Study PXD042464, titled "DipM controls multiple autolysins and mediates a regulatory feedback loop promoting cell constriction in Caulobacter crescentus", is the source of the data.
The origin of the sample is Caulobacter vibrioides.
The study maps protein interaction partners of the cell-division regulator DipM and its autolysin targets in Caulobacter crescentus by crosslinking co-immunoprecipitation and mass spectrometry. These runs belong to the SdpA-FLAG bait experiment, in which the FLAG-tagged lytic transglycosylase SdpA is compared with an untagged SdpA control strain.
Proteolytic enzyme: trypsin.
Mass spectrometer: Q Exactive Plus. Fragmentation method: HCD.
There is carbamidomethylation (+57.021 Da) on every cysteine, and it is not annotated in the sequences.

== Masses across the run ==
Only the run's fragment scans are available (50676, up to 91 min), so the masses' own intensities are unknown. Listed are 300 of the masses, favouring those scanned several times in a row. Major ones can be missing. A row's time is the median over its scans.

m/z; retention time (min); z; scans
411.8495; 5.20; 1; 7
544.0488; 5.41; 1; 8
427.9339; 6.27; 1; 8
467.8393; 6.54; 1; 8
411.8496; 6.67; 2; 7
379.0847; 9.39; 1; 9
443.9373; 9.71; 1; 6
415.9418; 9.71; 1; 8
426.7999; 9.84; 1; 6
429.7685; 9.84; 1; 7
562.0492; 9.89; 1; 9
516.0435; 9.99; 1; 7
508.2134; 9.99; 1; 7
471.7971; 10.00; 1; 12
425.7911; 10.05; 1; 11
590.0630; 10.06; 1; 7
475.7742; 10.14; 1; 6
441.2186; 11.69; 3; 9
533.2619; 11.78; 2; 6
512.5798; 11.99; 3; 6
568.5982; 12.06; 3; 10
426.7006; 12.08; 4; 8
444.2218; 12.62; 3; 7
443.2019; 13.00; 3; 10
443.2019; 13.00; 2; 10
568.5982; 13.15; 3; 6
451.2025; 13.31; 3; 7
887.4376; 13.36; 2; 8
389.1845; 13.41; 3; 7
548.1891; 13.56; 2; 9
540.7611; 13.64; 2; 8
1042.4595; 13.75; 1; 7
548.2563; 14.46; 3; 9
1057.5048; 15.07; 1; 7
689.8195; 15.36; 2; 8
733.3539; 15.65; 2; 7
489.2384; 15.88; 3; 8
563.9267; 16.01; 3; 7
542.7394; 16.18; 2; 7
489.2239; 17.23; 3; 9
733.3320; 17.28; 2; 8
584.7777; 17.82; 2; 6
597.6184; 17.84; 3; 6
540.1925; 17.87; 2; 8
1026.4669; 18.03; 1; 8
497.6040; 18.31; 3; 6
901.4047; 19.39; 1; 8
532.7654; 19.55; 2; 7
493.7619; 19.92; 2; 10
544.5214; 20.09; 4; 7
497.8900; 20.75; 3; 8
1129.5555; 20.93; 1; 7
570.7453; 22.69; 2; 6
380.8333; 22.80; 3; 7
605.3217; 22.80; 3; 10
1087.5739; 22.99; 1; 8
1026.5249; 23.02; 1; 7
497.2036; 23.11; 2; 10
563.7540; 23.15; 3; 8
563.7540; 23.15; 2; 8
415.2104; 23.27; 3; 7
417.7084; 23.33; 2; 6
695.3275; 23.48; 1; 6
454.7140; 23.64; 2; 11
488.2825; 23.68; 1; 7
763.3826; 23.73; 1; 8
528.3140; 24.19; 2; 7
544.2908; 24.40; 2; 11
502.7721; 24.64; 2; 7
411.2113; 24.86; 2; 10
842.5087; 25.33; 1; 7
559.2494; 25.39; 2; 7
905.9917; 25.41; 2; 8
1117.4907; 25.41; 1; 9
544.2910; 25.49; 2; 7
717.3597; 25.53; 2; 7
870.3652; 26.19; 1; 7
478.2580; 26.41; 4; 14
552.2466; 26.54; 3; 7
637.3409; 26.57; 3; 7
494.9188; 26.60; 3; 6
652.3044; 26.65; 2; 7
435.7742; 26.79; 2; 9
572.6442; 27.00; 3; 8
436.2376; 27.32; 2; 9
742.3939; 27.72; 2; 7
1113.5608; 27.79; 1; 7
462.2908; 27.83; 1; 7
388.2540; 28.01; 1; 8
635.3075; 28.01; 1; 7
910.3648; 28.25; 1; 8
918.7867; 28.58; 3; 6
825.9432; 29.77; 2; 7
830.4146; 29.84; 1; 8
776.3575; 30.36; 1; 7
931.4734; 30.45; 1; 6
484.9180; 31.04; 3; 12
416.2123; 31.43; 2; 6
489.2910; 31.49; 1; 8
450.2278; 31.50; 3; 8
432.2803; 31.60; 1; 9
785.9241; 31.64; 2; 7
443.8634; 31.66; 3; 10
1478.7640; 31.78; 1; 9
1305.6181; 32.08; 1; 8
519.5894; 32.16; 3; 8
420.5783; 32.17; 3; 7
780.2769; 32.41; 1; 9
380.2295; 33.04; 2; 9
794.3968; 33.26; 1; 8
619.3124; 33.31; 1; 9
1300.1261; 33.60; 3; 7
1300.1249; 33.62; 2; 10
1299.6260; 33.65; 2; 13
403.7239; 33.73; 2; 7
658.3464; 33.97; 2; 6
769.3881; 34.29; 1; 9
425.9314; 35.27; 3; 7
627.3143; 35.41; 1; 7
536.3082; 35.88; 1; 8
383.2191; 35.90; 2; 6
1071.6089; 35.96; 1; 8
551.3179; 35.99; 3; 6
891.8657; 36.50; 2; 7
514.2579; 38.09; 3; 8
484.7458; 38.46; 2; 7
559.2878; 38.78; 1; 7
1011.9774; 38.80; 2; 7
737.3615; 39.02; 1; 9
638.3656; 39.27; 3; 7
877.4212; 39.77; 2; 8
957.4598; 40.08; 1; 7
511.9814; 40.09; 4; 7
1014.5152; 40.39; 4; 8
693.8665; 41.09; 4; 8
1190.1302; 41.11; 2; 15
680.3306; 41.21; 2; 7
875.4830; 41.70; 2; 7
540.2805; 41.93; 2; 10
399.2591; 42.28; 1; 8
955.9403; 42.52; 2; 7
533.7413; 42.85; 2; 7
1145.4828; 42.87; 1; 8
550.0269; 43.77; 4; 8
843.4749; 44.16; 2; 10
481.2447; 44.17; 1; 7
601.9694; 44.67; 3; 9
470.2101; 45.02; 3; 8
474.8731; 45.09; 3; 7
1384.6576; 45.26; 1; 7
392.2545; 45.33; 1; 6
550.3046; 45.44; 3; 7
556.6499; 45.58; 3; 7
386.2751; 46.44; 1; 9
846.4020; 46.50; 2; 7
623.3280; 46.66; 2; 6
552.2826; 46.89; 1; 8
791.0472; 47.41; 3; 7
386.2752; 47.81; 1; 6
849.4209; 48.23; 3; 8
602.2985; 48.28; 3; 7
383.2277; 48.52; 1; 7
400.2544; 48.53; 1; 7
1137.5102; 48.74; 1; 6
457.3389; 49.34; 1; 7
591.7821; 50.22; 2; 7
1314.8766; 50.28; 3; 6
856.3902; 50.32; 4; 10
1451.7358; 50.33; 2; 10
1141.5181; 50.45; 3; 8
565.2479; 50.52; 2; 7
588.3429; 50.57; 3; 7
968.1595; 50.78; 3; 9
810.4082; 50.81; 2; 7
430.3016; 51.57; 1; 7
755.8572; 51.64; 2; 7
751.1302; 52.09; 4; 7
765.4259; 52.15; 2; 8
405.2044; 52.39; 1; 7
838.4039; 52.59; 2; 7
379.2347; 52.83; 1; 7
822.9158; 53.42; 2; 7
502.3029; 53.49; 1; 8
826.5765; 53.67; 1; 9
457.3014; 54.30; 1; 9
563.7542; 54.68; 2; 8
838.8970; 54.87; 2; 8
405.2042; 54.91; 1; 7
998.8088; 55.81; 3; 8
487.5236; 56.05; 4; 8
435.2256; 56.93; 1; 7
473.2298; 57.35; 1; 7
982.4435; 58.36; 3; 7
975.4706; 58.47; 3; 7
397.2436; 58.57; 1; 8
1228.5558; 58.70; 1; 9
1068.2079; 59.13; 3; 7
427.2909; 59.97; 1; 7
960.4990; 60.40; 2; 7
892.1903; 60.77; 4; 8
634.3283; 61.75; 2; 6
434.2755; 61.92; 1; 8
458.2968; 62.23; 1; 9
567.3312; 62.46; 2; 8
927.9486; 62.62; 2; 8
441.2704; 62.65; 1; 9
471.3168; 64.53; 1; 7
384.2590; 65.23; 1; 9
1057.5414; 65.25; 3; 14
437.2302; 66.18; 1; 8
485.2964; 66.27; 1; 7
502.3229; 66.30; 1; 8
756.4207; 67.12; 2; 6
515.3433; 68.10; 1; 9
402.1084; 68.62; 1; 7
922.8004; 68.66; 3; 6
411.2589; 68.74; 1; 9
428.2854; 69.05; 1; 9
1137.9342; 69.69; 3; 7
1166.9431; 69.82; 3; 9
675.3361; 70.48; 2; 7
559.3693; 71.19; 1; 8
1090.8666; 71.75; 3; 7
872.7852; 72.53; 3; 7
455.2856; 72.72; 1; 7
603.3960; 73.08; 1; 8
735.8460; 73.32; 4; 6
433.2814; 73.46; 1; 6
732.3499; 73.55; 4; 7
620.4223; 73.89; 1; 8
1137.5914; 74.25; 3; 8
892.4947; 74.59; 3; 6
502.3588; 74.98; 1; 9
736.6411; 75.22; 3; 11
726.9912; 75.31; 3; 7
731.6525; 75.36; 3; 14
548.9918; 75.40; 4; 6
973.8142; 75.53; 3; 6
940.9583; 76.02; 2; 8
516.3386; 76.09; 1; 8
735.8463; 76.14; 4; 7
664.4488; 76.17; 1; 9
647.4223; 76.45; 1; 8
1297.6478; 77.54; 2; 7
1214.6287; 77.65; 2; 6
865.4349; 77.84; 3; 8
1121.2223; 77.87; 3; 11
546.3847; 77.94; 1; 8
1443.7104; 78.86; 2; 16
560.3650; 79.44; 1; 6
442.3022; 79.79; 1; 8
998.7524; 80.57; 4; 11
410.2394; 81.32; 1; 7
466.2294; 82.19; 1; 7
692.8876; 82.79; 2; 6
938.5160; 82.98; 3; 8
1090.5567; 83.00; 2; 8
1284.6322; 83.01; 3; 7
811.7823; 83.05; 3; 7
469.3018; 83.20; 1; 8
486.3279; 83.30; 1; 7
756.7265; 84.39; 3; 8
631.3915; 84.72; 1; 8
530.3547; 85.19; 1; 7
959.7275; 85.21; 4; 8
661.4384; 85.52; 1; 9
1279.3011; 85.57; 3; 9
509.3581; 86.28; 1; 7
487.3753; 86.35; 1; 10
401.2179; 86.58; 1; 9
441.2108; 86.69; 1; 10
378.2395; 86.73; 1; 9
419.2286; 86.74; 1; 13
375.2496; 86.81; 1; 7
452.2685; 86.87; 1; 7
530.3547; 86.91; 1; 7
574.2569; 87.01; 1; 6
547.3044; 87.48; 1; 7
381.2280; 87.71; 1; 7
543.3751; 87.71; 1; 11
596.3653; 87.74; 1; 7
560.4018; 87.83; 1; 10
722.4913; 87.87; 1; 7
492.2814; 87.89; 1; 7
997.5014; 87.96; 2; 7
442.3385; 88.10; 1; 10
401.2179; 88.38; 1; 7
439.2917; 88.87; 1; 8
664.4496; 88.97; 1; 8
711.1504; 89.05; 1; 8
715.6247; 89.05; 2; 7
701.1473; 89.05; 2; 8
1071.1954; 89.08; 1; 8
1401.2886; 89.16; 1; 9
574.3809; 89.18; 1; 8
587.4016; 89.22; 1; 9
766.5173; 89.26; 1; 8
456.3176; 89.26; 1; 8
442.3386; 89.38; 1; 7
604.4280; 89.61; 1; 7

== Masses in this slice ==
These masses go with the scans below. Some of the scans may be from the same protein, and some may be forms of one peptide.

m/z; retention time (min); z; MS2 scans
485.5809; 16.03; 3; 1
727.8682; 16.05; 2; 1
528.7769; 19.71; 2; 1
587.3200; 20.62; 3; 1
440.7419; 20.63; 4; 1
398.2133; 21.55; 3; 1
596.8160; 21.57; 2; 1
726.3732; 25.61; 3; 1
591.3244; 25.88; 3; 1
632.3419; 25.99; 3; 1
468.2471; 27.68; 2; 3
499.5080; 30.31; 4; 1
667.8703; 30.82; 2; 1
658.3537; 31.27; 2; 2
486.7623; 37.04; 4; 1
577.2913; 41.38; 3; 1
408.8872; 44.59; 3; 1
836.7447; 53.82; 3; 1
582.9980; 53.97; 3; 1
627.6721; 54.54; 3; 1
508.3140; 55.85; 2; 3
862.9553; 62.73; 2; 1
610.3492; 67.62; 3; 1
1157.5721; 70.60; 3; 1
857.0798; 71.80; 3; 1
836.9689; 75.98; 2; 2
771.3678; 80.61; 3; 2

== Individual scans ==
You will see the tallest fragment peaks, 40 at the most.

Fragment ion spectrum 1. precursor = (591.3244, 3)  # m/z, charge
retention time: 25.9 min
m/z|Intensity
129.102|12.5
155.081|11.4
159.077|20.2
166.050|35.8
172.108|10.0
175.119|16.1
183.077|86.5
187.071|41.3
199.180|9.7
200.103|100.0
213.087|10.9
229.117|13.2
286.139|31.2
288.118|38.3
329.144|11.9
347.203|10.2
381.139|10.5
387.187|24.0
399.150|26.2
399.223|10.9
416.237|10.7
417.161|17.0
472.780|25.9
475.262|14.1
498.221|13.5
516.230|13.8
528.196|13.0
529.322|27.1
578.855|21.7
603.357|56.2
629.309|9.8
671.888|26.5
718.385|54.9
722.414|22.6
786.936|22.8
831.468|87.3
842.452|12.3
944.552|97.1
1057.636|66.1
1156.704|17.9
Explained peaks:
175.119 y1 +R
347.203 y3 +TA
475.262 y4 +Q
603.357 y5 +K
718.385 y6 +D
831.468 y7 +I
416.237 y7++
944.552 y8 +I
472.780 y8++
1057.636 y9 +I
529.322 y9++
1156.704 y10 +V
578.855 y10++
671.888 y12++ +GE
722.414 y13++ +T
786.936 y14++ +E
200.103 b2 +AQ
329.144 b3 +E
842.452 y15-NH3++
183.077 b2-NH3
172.108 a2
159.077 int(TG)
187.071 int(GE)
229.117 int(EV)
286.139 int(GEV)
288.118 int(ETG)
387.187 int(TGEV)
399.223 int(GEVI)
417.161 int(ETGE)
Call: AQETGEVIIIDKQTAR
ID confidence: almost certain, 99%
Protein: Uncharacterized protein (CCNA_02913, A0A0H3CDE9)

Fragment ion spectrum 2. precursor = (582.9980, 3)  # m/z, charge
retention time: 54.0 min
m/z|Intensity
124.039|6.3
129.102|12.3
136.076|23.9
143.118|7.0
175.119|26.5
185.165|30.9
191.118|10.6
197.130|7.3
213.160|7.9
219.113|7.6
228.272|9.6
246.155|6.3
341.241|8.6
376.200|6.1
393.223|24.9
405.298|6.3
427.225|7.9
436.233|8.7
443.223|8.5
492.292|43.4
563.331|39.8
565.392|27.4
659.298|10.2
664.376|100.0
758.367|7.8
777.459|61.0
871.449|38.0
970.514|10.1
Explained peaks:
175.119 y1 +R
246.155 y2 +A
393.223 y3 +F
492.292 y4 +V
563.331 y5 +A
664.376 y6 +T
777.459 y7 +L
213.160 b2 +LV
871.449 b9
436.233 b9++
970.514 b10 +V
376.200 y3-NH3
427.225 b9-H2O++
185.165 a2
191.118 int(FA-CO)
219.113 int(FA)
Call: LVKDAGASEVLTAVFAR
ID confidence: almost certain, 99%
Protein: Hypoxanthine-guanine phosphoribosyltransferase (CCNA_02297, A0A0H3CA25)

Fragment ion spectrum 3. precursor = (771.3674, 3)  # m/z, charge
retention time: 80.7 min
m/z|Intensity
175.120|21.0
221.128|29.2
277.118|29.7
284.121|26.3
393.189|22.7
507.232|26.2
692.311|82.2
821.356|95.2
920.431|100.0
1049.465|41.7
Explained peaks:
175.120 y1 +R
393.189 y3 +SM
507.232 y4 +N
692.311 y6 +NA
821.356 y7 +E
920.431 y8 +V
1049.465 y9 +E
277.118 int(FE)
284.121 int(PAD)
Call: SPADLLAFAETFEVENANSMR
ID confidence: highly likely, 90%
Protein: Transcription termination factor Rho (rho, A0A0H3CG88)

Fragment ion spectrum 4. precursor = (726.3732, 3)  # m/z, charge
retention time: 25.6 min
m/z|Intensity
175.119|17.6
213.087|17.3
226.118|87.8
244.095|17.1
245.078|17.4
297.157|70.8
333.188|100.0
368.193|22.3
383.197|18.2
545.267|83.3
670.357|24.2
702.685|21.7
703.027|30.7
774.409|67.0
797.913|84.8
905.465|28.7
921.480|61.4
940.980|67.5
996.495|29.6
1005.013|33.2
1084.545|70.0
Explained peaks:
175.119 y1 +R
333.188 y3 +GT
545.267 y5 +PD
774.409 y7 +TK
921.480 y8 +F
1084.545 y9 +Y
797.913 y14++
905.465 y16++ +SQ
940.980 y17++ +A
1005.013 y18++ +Q
297.157 b3 +APQ
368.193 b4 +A
996.495 y18-NH3++
213.087 int(PD)
226.118 int(PQ)
Call: APQASQPDAVKYFTKPDGTR
ID confidence: almost certain, 99%
Protein: Glutathione hydrolase proenzyme (CCNA_00565, A0A0H3C5S0)

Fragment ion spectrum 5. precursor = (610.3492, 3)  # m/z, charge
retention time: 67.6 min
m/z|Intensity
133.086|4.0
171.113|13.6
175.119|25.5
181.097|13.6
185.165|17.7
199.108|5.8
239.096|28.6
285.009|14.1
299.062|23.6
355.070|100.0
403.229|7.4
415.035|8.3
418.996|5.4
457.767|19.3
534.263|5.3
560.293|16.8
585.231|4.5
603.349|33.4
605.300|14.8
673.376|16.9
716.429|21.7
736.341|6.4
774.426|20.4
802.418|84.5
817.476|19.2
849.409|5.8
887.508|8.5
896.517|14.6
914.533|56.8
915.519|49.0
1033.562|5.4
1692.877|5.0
Explained peaks:
175.119 y1 +R
403.229 y3 +LD
603.349 y5 +SI
716.429 y6 +L
817.476 y7 +T
914.533 y8 +P
457.767 y8++
560.293 b5
673.376 b6 +L
802.418 b7 +E
896.517 y8-H2O
774.426 a7
171.113 int(GL)
181.097 int(PT-H2O)
199.108 int(PT)
Call: RQAFGLELPTLSILDR
ID confidence: almost certain, 99%
Protein: Uncharacterized protein (CCNA_02913, A0A0H3CDE9)

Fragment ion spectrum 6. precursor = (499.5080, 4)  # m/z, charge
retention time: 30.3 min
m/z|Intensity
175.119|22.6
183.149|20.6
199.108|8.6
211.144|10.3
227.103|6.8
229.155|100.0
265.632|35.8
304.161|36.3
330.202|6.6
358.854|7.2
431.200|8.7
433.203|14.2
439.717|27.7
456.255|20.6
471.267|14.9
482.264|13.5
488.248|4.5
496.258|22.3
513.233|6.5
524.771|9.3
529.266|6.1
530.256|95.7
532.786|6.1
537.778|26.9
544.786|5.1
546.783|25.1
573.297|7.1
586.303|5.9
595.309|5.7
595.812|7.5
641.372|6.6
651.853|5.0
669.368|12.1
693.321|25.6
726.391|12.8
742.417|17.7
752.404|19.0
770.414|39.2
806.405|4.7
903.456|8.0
Explained peaks:
175.119 y1 +R
304.161 y2 +E
433.203 y3 +E
530.256 y4 +P
265.632 y4++
693.321 y5 +Y
806.405 y6 +L
903.456 y7 +P
439.717 b7++
496.258 b8++ +L
546.783 b9++ +T
595.309 b10++ +P
651.853 b11++ +L
513.233 y4-NH3
431.200 b7-NH3++
537.778 b9-H2O++
586.303 b10-H2O++
183.149 int(PL-CO)
199.108 int(TP)
211.144 int(PL)
227.103 int(PE)
595.812 b10++ iso1
Call: HKVHFDNLTPLYPEER
ID confidence: almost certain, 99%
Protein: Transcription termination factor Rho (rho, A0A0H3CG88)

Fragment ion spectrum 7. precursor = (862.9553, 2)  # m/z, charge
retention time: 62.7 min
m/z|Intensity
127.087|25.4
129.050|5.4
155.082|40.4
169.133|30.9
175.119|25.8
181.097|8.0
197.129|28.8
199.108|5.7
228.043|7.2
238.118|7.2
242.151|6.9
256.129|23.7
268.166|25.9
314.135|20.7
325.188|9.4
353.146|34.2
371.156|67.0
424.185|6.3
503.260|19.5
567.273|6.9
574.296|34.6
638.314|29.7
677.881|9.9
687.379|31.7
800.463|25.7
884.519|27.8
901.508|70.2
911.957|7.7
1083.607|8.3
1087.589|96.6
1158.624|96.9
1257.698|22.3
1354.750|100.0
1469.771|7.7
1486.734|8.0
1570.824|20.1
Explained peaks:
175.119 y1 +R
503.260 y4 +QAE
574.296 y5 +A
687.379 y6 +L
800.463 y7 +L
901.508 y8 +T
1087.589 y9 +W
1158.624 y10 +A
1257.698 y11 +V
1354.750 y12 +P
677.881 y12++
1469.771 y13 +D
1570.824 y14 +T
155.082 b2 +GP
256.129 b3 +T
371.156 b4 +D
567.273 b6 +PV
638.314 b7 +A
238.118 b3-H2O
353.146 b4-H2O
127.087 a2
169.133 int(PV-CO)
181.097 int(PT-H2O)
197.129 int(PV)
199.108 int(PT)
268.166 int(PVA)
314.135 int(PTD)
Call: GPTDPVAWTLLAQAER
ID confidence: almost certain, 99%
Protein: Glutathione hydrolase proenzyme (CCNA_00565, A0A0H3C5S0)

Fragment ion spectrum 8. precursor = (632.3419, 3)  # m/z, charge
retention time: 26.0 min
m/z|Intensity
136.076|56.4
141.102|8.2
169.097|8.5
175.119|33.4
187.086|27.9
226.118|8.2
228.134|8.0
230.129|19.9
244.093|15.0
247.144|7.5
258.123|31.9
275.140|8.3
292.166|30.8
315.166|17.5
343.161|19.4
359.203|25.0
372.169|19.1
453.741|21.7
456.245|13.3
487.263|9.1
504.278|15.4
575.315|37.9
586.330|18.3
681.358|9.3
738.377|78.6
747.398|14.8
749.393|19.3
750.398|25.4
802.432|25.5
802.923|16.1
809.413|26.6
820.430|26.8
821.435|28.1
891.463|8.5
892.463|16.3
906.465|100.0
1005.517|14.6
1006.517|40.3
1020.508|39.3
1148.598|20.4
Explained peaks:
175.119 y1 +R
504.278 y4 +ETV
575.315 y5 +A
738.377 y6 +Y
809.413 y7 +A
906.465 y8 +P
453.741 y8++
1020.508 y9 +N
1148.598 y10 +K
802.432 y15++
292.166 b2 +YK
747.398 b7
275.140 b2-NH3
141.102 int(PA-CO)
169.097 int(PA)
244.093 int(AGD)
343.161 int(AGDV)
136.076 imm Y
Call: YKAGDVLKNPAYAETVR
ID confidence: almost certain, 99%
Protein: Glutathione hydrolase proenzyme (CCNA_00565, A0A0H3C5S0)

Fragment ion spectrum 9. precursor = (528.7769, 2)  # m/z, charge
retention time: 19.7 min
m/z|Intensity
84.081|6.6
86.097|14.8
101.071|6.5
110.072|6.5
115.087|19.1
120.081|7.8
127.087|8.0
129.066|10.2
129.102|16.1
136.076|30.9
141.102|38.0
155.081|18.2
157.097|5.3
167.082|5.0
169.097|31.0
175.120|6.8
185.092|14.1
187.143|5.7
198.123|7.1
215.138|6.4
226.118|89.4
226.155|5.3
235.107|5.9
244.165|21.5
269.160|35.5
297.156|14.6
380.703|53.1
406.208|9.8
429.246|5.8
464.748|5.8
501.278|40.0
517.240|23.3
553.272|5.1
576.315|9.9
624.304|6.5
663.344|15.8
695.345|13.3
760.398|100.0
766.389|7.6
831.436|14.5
Explained peaks:
244.165 y2 +PK
429.246 y4 +GQ
576.315 y5 +F
663.344 y6 +S
760.398 y7 +P
380.703 y7++
831.436 y8 +A
464.748 y9++ +P
129.066 b2 +AG
226.118 b3 +P
297.156 b4 +A
129.102 y1-H2O
226.155 y2-H2O
101.071 a2
198.123 a3
269.160 a4
127.087 int(GP-CO)
141.102 int(PA-CO)
155.081 int(GP)
157.097 int(PS-CO)
167.082 int(PS-H2O)
169.097 int(PA)
185.092 int(PS)
235.107 int(SF)
517.240 int(PSFGQ)
84.081 imm K-NH3
120.081 imm F
Call: AGPAPSFGQPK
ID confidence: almost certain, 99%
Protein: Glutathione hydrolase proenzyme (CCNA_00565, A0A0H3C5S0)

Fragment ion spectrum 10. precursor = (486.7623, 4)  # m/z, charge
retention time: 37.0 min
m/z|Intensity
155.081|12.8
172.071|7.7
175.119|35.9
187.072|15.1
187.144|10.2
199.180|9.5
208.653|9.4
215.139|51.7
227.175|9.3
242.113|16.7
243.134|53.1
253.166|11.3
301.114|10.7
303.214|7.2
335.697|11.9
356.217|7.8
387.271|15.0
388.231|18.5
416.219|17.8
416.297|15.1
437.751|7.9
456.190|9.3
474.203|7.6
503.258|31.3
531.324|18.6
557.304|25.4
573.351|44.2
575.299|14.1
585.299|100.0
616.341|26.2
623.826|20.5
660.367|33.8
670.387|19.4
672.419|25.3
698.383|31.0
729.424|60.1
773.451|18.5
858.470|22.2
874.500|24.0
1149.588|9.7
Explained peaks:
175.119 y1 +R
303.214 y2 +K
416.297 y3 +L
208.653 y3++
531.324 y4 +D
660.367 y5 +E
773.451 y6 +L
874.500 y7 +T
437.751 y7++
1149.588 y10 +GSM
575.299 y10++
623.826 y11++ +P
416.219 y11+++
585.299 b5
698.383 b6 +L
253.166 b2-NH3
557.304 a5
670.387 a6
155.081 int(PG)
187.072 int(EG)
187.144 int(TL-CO)
215.139 int(TL)
242.113 int(PGS)
243.134 int(EL)
474.203 int(PGSMT)
Call: LREGELPGSMTLEDLKR
ID confidence: almost certain, 99%
Protein: Glutathione hydrolase proenzyme (CCNA_00565, A0A0H3C5S0)
Likely interfering peptide: GGGEVWLVR, 2+, precursor 486.77. Ions: b3 172.071, b4 301.114, y3 387.271, y4 573.351, y5 672.419

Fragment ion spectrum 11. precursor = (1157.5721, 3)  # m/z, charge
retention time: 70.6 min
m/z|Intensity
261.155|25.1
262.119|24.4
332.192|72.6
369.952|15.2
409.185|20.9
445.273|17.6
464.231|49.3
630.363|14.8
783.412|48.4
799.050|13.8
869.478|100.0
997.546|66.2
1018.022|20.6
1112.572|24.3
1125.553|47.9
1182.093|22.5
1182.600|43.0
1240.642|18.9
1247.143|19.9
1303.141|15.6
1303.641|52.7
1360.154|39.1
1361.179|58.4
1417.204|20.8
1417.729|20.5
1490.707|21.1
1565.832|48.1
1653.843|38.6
Explained peaks:
261.155 y3 +GGK
332.192 y4 +A
445.273 y5 +I
630.363 y7 +NA
869.478 y10 +PAA
997.546 y12 +GA
1112.572 y13 +D
1240.642 y14 +K
1565.832 y17 +PVE
783.412 y17++
1125.553 y23++
1182.093 y24++ +L
1303.141 y26++ +NQ
1360.154 y27++ +N
262.119 int(GGF)
409.185 int(GGFF)
1182.600 y24++ iso1
Call: MVGGFFLNNQLTDFSFSPVEKDGAPAANAIAGGK
ID confidence: highly likely, 90%
Protein: Glutathione hydrolase proenzyme (CCNA_00565, A0A0H3C5S0)

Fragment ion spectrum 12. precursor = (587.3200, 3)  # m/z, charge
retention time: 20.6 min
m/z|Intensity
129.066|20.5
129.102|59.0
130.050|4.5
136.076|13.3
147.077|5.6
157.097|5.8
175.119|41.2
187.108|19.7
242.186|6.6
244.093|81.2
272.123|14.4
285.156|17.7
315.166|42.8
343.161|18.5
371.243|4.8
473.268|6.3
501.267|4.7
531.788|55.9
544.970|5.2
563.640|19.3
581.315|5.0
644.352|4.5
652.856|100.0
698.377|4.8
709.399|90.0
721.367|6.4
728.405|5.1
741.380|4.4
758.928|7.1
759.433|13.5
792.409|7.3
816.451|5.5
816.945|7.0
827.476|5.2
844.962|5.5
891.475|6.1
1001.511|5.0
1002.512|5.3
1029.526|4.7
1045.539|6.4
Explained peaks:
175.119 y1 +R
531.788 y9++
652.856 y11++ +KN
709.399 y12++ +L
758.928 y13++ +V
816.451 y14++ +D
844.962 y15++ +G
563.640 y15+++
129.066 b2 +AG
244.093 b3 +D
343.161 b4 +V
698.377 b7 +LKN
1029.526 b10 +PAY
1045.539 y9-NH3
644.352 y11-NH3++
315.166 a4
581.315 prec-H2O+++
242.186 int(LK)
272.123 int(GDV)
136.076 imm Y
816.945 y14++ iso1
Call: AGDVLKNPAYAETVRR
ID confidence: almost certain, 99%
Protein: Glutathione hydrolase proenzyme (CCNA_00565, A0A0H3C5S0)

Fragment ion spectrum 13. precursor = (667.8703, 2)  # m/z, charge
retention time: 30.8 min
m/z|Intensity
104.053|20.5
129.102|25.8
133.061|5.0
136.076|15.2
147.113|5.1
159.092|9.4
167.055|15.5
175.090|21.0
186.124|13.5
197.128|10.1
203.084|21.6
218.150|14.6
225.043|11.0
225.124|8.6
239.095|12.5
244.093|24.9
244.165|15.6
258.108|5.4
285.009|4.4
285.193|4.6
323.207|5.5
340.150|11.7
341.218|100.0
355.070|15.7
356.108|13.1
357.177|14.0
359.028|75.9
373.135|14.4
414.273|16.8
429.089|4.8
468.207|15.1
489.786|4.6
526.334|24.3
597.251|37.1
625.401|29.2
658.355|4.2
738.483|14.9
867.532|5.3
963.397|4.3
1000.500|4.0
Explained peaks:
147.113 y1 +K
244.165 y2 +P
341.218 y3 +P
526.334 y5 +GK
625.401 y6 +V
738.483 y7 +I
867.532 y8 +E
225.124 b2 +(pyro)-QI
340.150 b3 +D
468.207 b4 +Q
597.251 b5 +E
129.102 y1-H2O
323.207 y3-H2O
489.786 y9-NH3++
197.128 a2
186.124 int(GK)
244.093 int(DQ)
258.108 int(QE)
285.193 int(VGK)
357.177 int(IDQ)
373.135 int(DQE)
Call: (pyro)-QIDQEIVGKPPK
ID confidence: almost certain, 99%
Protein: Uncharacterized protein (CCNA_02913, A0A0H3CDE9)

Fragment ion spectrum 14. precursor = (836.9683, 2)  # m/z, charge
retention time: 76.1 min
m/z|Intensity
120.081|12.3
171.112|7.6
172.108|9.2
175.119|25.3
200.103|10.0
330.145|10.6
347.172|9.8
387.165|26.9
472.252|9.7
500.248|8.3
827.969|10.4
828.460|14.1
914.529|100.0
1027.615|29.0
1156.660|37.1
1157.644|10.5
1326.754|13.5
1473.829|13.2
Explained peaks:
175.119 y1 +R
914.529 y8
1027.615 y9 +L
1156.660 y10 +E
1326.754 y12 +GL
1473.829 y13 +F
200.103 b2 +QA
347.172 b3 +F
330.145 b3-NH3
387.165 b4-NH3
500.248 b5-NH3
172.108 a2
827.969 prec-H2O++
828.460 prec-NH3++
171.112 int(GL)
120.081 imm F
Call: QAFGLELPTLSILDR
ID confidence: highly likely, 90%
Protein: Uncharacterized protein (CCNA_02913, A0A0H3CDE9)

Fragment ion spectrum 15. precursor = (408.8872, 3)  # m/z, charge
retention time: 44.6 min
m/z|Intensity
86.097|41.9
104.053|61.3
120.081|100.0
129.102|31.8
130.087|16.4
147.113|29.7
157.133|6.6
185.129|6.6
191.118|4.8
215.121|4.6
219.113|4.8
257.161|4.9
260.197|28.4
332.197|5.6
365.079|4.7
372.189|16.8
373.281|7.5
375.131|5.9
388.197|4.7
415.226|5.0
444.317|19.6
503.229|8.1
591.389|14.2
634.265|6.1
Explained peaks:
147.113 y1 +K
260.197 y2 +L
373.281 y3 +I
444.317 y4 +A
591.389 y5 +F
257.161 b2 +KQ
372.189 b3 +D
503.229 b4 +M
634.265 b5 +M
129.102 y1-H2O
130.087 y1-NH3
120.081 b2-H2O++
157.133 int(AI-CO)
185.129 int(AI)
191.118 int(FA-CO)
219.113 int(FA)
332.197 int(FAI)
375.131 int(QDM)
86.097 imm L/I
104.053 imm M
Call: KQDMMFAILK
ID confidence: almost certain, 99%
Protein: Transcription termination factor Rho (rho, A0A0H3CG88)

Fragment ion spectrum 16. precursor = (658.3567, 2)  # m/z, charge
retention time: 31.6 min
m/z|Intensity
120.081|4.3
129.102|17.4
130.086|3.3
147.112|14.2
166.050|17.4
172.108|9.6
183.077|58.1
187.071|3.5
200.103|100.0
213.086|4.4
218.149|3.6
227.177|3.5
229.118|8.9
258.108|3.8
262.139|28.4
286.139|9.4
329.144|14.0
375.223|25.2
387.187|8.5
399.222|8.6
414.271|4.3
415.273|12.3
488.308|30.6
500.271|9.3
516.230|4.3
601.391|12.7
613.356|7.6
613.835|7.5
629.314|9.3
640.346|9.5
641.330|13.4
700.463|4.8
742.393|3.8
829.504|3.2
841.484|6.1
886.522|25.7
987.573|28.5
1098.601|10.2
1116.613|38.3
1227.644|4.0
Compared with scan 1, this peptide measures about 456.25 Da lighter. Shared peaks include that scan's b2 and b3. Moved by the same mass: that scan's y6 to 262.139 (y2 here), y7 to 375.223 (y3 here), y8 to 488.308 (y4 here), y9 to 601.391 (y5 here), y10 to 700.463 (y6 here).
Explained peaks:
147.112 y1 +K
262.139 y2 +D
375.223 y3 +I
488.308 y4 +I
601.391 y5 +I
700.463 y6 +V
829.504 y7 +E
886.522 y8 +G
987.573 y9 +T
1116.613 y10 +E
200.103 b2 +AQ
329.144 b3 +E
129.102 y1-H2O
130.086 y1-NH3
1098.601 y10-H2O
1227.644 y11-NH3
613.835 y11-H2O++
183.077 b2-NH3
172.108 a2
187.071 int(GE)
227.177 int(II)
229.118 int(EV)
258.108 int(QE)
286.139 int(GEV)
387.187 int(TGEV)
399.222 int(GEVI)
Call: AQETGEVIIIDK
ID confidence: almost certain, 99%
Protein: Uncharacterized protein (CCNA_02913, A0A0H3CDE9)

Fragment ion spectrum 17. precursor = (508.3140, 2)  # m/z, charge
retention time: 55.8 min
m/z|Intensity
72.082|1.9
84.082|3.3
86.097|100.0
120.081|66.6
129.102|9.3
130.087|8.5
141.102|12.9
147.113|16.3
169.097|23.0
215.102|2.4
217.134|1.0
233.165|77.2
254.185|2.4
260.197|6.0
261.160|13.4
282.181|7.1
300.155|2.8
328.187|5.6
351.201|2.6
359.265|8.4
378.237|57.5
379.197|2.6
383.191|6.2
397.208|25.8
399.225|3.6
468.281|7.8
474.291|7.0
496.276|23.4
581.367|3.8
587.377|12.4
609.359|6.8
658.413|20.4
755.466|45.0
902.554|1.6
Explained peaks:
147.113 y1 +K
260.197 y2 +L
359.265 y3 +V
474.291 y4 +D
587.377 y5 +I
658.413 y6 +A
755.466 y7 +P
378.237 y7++
261.160 b2 +IF
129.102 y1-H2O
130.087 y1-NH3
233.165 a2
141.102 int(PA-CO)
169.097 int(PA)
215.102 int(DV)
282.181 int(PAI)
300.155 int(AID)
328.187 int(IDV)
397.208 int(PAID)
399.225 int(AIDV)
496.276 int(PAIDV)
609.359 int(PAIDVL)
72.082 imm V
84.082 imm K-NH3
86.097 imm L/I
120.081 imm F
Call: IFPAIDVLK
ID confidence: almost certain, 99%
Protein: Transcription termination factor Rho (rho, A0A0H3CG88)

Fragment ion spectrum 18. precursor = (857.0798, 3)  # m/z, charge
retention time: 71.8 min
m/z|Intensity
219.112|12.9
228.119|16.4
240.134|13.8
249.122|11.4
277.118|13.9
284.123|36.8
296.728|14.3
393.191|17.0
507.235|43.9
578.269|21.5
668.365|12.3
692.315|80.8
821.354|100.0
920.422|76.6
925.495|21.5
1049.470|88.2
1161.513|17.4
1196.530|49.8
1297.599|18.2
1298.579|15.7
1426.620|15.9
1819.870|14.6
Relative to scan 3, the neutral mass is about 257.14 Da heavier. Shared peaks include scan 3's y3, y4, y6, y7, y8 and y9.
Explained peaks:
393.191 y3 +SMR
507.235 y4 +N
578.269 y5 +A
692.315 y6 +N
821.354 y7 +E
920.422 y8 +V
1049.470 y9 +E
1196.530 y10 +F
1426.620 y12 +ET
925.495 b9
240.134 b2-H2O
219.112 int(AF)
249.122 int(TF)
277.118 int(FE)
284.123 int(PAD)
Call: EKSPADLLAFAETFEVENANSMR
ID confidence: almost certain, 99%
Protein: Transcription termination factor Rho (rho, A0A0H3CG88)

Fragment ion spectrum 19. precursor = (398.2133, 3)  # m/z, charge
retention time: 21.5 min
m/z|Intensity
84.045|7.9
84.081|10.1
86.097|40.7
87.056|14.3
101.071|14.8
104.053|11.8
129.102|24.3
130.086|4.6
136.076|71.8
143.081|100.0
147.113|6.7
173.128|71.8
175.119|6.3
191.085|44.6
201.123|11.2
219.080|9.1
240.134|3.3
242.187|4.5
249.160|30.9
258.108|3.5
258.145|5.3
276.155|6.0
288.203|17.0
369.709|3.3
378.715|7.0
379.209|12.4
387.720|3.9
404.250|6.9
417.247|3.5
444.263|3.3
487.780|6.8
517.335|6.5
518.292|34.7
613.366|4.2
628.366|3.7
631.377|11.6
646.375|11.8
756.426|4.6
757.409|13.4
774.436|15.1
Explained peaks:
147.113 y1 +K
276.155 y2 +E
404.250 y3 +K
517.335 y4 +L
646.375 y5 +E
774.436 y6 +Q
387.720 y6++
444.263 y7++ +L
487.780 y8++ +S
219.080 b2 +SM
129.102 y1-H2O
130.086 y1-NH3
258.145 y2-H2O
628.366 y5-H2O
756.426 y6-H2O
757.409 y6-NH3
378.715 y6-H2O++
379.209 y6-NH3++
191.085 a2
84.045 imm E-H2O
84.081 imm K-NH3
86.097 imm L/I
101.071 imm Q
104.053 imm M
Call: SMSLQELKEK
ID confidence: almost certain, 99%
Protein: Transcription termination factor Rho (rho, A0A0H3CG88)

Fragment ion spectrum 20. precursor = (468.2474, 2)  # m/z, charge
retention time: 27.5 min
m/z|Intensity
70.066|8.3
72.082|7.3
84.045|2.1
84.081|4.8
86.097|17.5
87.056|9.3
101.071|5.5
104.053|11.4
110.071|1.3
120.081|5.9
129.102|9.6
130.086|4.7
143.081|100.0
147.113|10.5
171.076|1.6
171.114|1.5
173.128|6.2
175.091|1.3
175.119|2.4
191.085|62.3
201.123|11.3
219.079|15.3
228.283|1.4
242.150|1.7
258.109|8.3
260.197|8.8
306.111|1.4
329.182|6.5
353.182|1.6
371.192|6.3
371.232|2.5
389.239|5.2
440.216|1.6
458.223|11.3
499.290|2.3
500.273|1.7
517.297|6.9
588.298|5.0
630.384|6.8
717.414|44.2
Compared with scan 19, the neutral mass is about 257.14 Da lighter. Recurring here: that scan's b2 and y1. Shifted by that mass: that scan's y4 to 260.197 (y2 here), y5 to 389.239 (y3 here), y6 to 517.297 (y4 here).
Explained peaks:
147.113 y1 +K
260.197 y2 +L
389.239 y3 +E
517.297 y4 +Q
630.384 y5 +L
717.414 y6 +S
219.079 b2 +SM
306.111 b3 +S
129.102 y1-H2O
130.086 y1-NH3
371.232 y3-H2O
499.290 y4-H2O
500.273 y4-NH3
191.085 a2
173.128 int(SL-CO)
201.123 int(SL)
242.150 int(LQ)
258.109 int(QE)
329.182 int(SLQ)
353.182 int(LQE-H2O)
371.192 int(LQE)
458.223 int(SLQE)
84.045 imm E-H2O
84.081 imm K-NH3
86.097 imm L/I
101.071 imm Q
104.053 imm M
Call: SMSLQELK
ID confidence: almost certain, 99%
Protein: Transcription termination factor Rho (rho, A0A0H3CG88)

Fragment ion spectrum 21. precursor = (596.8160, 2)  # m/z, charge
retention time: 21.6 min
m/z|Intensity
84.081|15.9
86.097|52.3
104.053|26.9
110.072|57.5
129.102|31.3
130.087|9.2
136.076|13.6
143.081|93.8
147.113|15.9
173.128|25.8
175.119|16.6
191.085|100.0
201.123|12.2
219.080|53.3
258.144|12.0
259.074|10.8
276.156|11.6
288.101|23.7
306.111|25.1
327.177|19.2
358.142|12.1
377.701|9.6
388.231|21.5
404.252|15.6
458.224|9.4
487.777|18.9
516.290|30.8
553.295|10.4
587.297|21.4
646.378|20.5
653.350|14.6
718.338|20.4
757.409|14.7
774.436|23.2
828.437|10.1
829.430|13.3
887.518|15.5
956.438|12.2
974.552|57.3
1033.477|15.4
The same neutral mass as scan 19, in a different charge state and at about the same time. Recurring here: scan 19's b2, y1, y2, y3, y5, y6 and y8++.
Explained peaks:
147.113 y1 +K
276.156 y2 +E
404.252 y3 +K
646.378 y5 +EL
774.436 y6 +Q
887.518 y7 +L
974.552 y8 +S
487.777 y8++
553.295 y9++ +M
219.080 b2 +SM
306.111 b3 +S
129.102 y1-H2O
130.087 y1-NH3
258.144 y2-H2O
757.409 y6-NH3
288.101 b3-H2O
191.085 a2
173.128 int(SL-CO)
201.123 int(SL)
458.224 int(SLQE)
84.081 imm K-NH3
86.097 imm L/I
104.053 imm M
Call: SMSLQELKEK
ID confidence: almost certain, 99%
Protein: Transcription termination factor Rho (rho, A0A0H3CG88)

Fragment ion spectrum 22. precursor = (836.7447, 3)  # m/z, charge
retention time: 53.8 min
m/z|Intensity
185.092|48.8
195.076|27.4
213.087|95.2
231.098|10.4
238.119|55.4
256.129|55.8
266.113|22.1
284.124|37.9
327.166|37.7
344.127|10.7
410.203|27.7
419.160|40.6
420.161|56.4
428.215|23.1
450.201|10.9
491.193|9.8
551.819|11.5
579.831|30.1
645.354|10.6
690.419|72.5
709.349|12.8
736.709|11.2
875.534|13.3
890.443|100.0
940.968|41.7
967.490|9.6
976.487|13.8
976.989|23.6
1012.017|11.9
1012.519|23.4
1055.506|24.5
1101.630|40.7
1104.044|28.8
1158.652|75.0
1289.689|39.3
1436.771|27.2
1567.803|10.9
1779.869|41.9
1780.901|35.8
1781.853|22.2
Explained peaks:
690.419 y6
875.534 y8 +GK
1101.630 y10 +PE
1158.652 y11 +G
579.831 y11++
1289.689 y12 +M
645.354 y12++
1436.771 y13 +F
1567.803 y14 +M
1779.869 y16 +PD
890.443 y16++
940.968 y17++ +T
976.487 y18++ +A
1104.044 y21++ +PSA
231.098 b2 +ET
967.490 y18-H2O++
213.087 b2-H2O
284.124 b3-H2O
185.092 int(PS)
238.119 int(APS-H2O)
256.129 int(APS)
327.166 int(APSA)
344.127 int(PDM)
428.215 int(PSAAT)
491.193 int(PDMF)
976.989 y18++ iso1
Call: ETAPSAATPDMFMGPEGKPLSFVK
ID confidence: almost certain, 99%
Protein: Glutathione hydrolase proenzyme (CCNA_00565, A0A0H3C5S0)

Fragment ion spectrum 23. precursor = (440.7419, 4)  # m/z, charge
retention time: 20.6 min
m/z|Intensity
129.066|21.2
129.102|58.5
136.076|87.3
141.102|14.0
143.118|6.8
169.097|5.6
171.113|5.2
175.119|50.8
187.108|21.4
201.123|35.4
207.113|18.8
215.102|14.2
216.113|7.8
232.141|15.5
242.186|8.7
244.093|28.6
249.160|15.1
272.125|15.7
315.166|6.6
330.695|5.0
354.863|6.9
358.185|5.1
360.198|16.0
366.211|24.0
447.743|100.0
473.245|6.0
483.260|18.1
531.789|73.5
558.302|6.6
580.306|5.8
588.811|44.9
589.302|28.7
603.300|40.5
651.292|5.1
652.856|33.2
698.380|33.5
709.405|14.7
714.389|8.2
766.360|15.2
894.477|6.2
The same neutral mass as scan 12, at another charge and at about the same time. Recurring here: scan 12's b2, b3, b7, y1, y9++, y11++ and y12++.
Explained peaks:
175.119 y1 +R
330.695 y5++
366.211 y6++ +A
894.477 y7 +Y
447.743 y7++
483.260 y8++ +A
531.789 y9++ +P
354.863 y9+++
588.811 y10++ +N
652.856 y11++ +K
709.405 y12++ +L
129.066 b2 +AG
244.093 b3 +D
698.380 b7
714.389 y6-NH3
141.102 int(PA-CO)
169.097 int(PA)
187.108 int(DV-CO)
201.123 int(TV)
215.102 int(DV)
242.186 int(LK)
272.125 int(GDV)
136.076 imm Y
Call: AGDVLKNPAYAETVRR
ID confidence: almost certain, 99%
Protein: Glutathione hydrolase proenzyme (CCNA_00565, A0A0H3C5S0)

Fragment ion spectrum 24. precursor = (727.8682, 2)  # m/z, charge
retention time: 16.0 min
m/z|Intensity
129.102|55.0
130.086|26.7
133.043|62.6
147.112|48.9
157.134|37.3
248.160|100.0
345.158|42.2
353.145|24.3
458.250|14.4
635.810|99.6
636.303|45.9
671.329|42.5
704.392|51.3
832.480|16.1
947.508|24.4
Explained peaks:
147.112 y1 +K
248.160 y2 +T
704.392 y7
832.480 y8 +K
947.508 y9 +D
635.810 y11++ +CY
671.329 y12++ +A
345.158 b3 +LAC
129.102 y1-H2O
130.086 y1-NH3
157.134 a2
133.043 imm C(cam)
Call: LACYDKAAQSVTK
ID confidence: almost certain, 99%
Protein: Uncharacterized protein (CCNA_02913, A0A0H3CDE9)

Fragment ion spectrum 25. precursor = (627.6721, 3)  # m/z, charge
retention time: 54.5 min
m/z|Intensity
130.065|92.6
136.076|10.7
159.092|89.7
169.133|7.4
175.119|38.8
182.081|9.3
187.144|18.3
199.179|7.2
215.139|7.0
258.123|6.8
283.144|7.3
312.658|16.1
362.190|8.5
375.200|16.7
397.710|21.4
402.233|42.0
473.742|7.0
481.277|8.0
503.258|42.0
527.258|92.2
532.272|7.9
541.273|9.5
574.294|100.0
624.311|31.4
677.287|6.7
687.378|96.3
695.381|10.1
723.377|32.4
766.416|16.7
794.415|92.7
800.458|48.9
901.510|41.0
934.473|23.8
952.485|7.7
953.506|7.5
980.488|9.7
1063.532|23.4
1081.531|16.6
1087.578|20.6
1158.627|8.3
Compared with scan 7, this peptide measures about 156.10 Da heavier. Shared peaks include scan 7's y1, y4, y5, y6, y7, y8, y9 and y10. Shifted by that mass: scan 7's b4 to 527.258 (b5 here), b6 to 723.377 (b7 here), b7 to 794.415 (b8 here).
Explained peaks:
175.119 y1 +R
375.200 y3 +AE
503.258 y4 +Q
574.294 y5 +A
687.378 y6 +L
800.458 y7 +L
901.510 y8 +T
1087.578 y9 +W
1158.627 y10 +A
527.258 b5
624.311 b6 +P
312.658 b6++
723.377 b7 +V
362.190 b7++
794.415 b8 +A
397.710 b8++
980.488 b9 +W
1081.531 b10 +T
541.273 b10++
1063.532 b10-H2O
532.272 b10-H2O++
695.381 a7
766.416 a8
187.144 int(TL-CO)
215.139 int(TL)
258.123 int(AW)
159.092 imm W
Call: RGPTDPVAWTLLAQAER
ID confidence: almost certain, 99%
Protein: Glutathione hydrolase proenzyme (CCNA_00565, A0A0H3C5S0)

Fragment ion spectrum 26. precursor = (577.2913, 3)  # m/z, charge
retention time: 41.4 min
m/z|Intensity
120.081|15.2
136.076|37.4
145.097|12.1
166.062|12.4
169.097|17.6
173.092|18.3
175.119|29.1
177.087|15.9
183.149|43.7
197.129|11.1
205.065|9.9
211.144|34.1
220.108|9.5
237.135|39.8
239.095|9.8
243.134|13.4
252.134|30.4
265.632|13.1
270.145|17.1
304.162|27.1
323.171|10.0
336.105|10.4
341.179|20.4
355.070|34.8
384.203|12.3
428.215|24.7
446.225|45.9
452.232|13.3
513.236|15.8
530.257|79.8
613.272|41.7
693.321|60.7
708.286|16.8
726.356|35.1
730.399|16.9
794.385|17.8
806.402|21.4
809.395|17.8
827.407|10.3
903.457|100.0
Compared with scan 6, the neutral mass is about 265.15 Da lighter. The peaks in common include that scan's y1, y2, y4, y4++, y5, y6 and y7.
Explained peaks:
175.119 y1 +R
304.162 y2 +E
530.257 y4 +PE
265.632 y4++
693.321 y5 +Y
806.402 y6 +L
903.457 y7 +P
452.232 y7++
237.135 b2 +VH
384.203 b3 +F
613.272 b5 +DN
726.356 b6 +L
827.407 b7 +T
513.236 y4-NH3
809.395 b7-H2O
183.149 int(PL-CO)
211.144 int(PL)
120.081 imm F
136.076 imm Y
Call: VHFDNLTPLYPEER
ID confidence: almost certain, 99%
Protein: Transcription termination factor Rho (rho, A0A0H3CG88)

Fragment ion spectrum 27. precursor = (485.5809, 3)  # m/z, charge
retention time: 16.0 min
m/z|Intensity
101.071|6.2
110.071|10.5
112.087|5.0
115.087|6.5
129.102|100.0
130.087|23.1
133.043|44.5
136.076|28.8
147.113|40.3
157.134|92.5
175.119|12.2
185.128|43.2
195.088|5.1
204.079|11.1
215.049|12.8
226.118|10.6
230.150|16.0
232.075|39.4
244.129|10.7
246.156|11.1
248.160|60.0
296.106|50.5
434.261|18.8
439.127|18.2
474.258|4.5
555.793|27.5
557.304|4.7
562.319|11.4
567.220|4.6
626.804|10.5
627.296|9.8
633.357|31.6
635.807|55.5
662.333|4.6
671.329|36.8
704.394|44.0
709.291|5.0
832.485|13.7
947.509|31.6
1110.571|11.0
The same neutral mass as scan 24, in a different charge state and at about the same time. Recurring here: scan 24's y1, y2, y7, y8, y9, y11++ and y12++.
Explained peaks:
147.113 y1 +K
248.160 y2 +T
434.261 y4 +SV
562.319 y5 +Q
633.357 y6 +A
704.394 y7 +A
832.485 y8 +K
947.509 y9 +D
474.258 y9++
1110.571 y10 +Y
555.793 y10++
635.807 y11++ +C
671.329 y12++ +A
185.128 b2 +LA
129.102 y1-H2O
130.087 y1-NH3
230.150 y2-H2O
626.804 y11-H2O++
627.296 y11-NH3++
157.134 a2
204.079 int(AC-CO)
232.075 int(AC)
244.129 int(DK)
439.127 int(CYD)
567.220 int(CYDK)
101.071 imm Q
133.043 imm C(cam)
136.076 imm Y
Call: LACYDKAAQSVTK
ID confidence: almost certain, 99%
Protein: Uncharacterized protein (CCNA_02913, A0A0H3CDE9)

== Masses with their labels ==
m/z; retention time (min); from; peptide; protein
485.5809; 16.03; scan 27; LACYDKAAQSVTK; Uncharacterized protein (A0A0H3CDE9)
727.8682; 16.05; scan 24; LACYDKAAQSVTK; Uncharacterized protein (A0A0H3CDE9)
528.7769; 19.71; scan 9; AGPAPSFGQPK; Glutathione hydrolase proenzyme (A0A0H3C5S0)
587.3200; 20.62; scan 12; AGDVLKNPAYAETVRR; Glutathione hydrolase proenzyme (A0A0H3C5S0)
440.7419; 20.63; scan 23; AGDVLKNPAYAETVRR; Glutathione hydrolase proenzyme (A0A0H3C5S0)
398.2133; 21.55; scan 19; SMSLQELKEK; rho
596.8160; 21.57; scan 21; SMSLQELKEK; rho
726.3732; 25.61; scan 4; APQASQPDAVKYFTKPDGTR; Glutathione hydrolase proenzyme (A0A0H3C5S0)
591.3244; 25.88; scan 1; AQETGEVIIIDKQTAR; Uncharacterized protein (A0A0H3CDE9)
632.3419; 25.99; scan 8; YKAGDVLKNPAYAETVR; Glutathione hydrolase proenzyme (A0A0H3C5S0)
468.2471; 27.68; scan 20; SMSLQELK; rho
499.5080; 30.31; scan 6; HKVHFDNLTPLYPEER; rho
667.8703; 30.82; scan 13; (pyro)-QIDQEIVGKPPK; Uncharacterized protein (A0A0H3CDE9)
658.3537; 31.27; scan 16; AQETGEVIIIDK; Uncharacterized protein (A0A0H3CDE9)
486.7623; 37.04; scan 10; LREGELPGSMTLEDLKR; Glutathione hydrolase proenzyme (A0A0H3C5S0)
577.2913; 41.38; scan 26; VHFDNLTPLYPEER; rho
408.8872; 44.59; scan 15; KQDMMFAILK; rho
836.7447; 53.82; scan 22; ETAPSAATPDMFMGPEGKPLSFVK; Glutathione hydrolase proenzyme (A0A0H3C5S0)
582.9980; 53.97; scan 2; LVKDAGASEVLTAVFAR; Hypoxanthine-guanine phosphoribosyltransferase (A0A0H3CA25)
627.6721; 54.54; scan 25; RGPTDPVAWTLLAQAER; Glutathione hydrolase proenzyme (A0A0H3C5S0)
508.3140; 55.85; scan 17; IFPAIDVLK; rho
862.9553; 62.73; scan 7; GPTDPVAWTLLAQAER; Glutathione hydrolase proenzyme (A0A0H3C5S0)
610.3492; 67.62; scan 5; RQAFGLELPTLSILDR; Uncharacterized protein (A0A0H3CDE9)
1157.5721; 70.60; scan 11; MVGGFFLNNQLTDFSFSPVEKDGAPAANAIAGGK; Glutathione hydrolase proenzyme (A0A0H3C5S0)
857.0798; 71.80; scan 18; EKSPADLLAFAETFEVENANSMR; rho
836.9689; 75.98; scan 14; QAFGLELPTLSILDR; Uncharacterized protein (A0A0H3CDE9)
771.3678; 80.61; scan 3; SPADLLAFAETFEVENANSMR; rho

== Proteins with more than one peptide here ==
- Scans 1, 5, 13, 14, 16, 24 and 27: 6 peptides of Uncharacterized protein (CCNA_02913, A0A0H3CDE9). These scans cover residues 54-82, 86-101 and 138-149 of its 185 residues.
- Scans 3, 6, 15, 17, 18, 19, 20, 21 and 26: 8 peptides of Transcription termination factor Rho (rho, A0A0H3CG88). These scans cover residues 59-99, 188-203 and 413-421 of its 477 residues.
- Scans 4, 7, 8, 9, 10, 11, 12, 22, 23 and 25: 9 peptides of Glutathione hydrolase proenzyme (CCNA_00565, A0A0H3C5S0). These scans cover residues 113-136, 195-232, 254-270, 315-331, 371-381 and 425-458 of its 580 residues.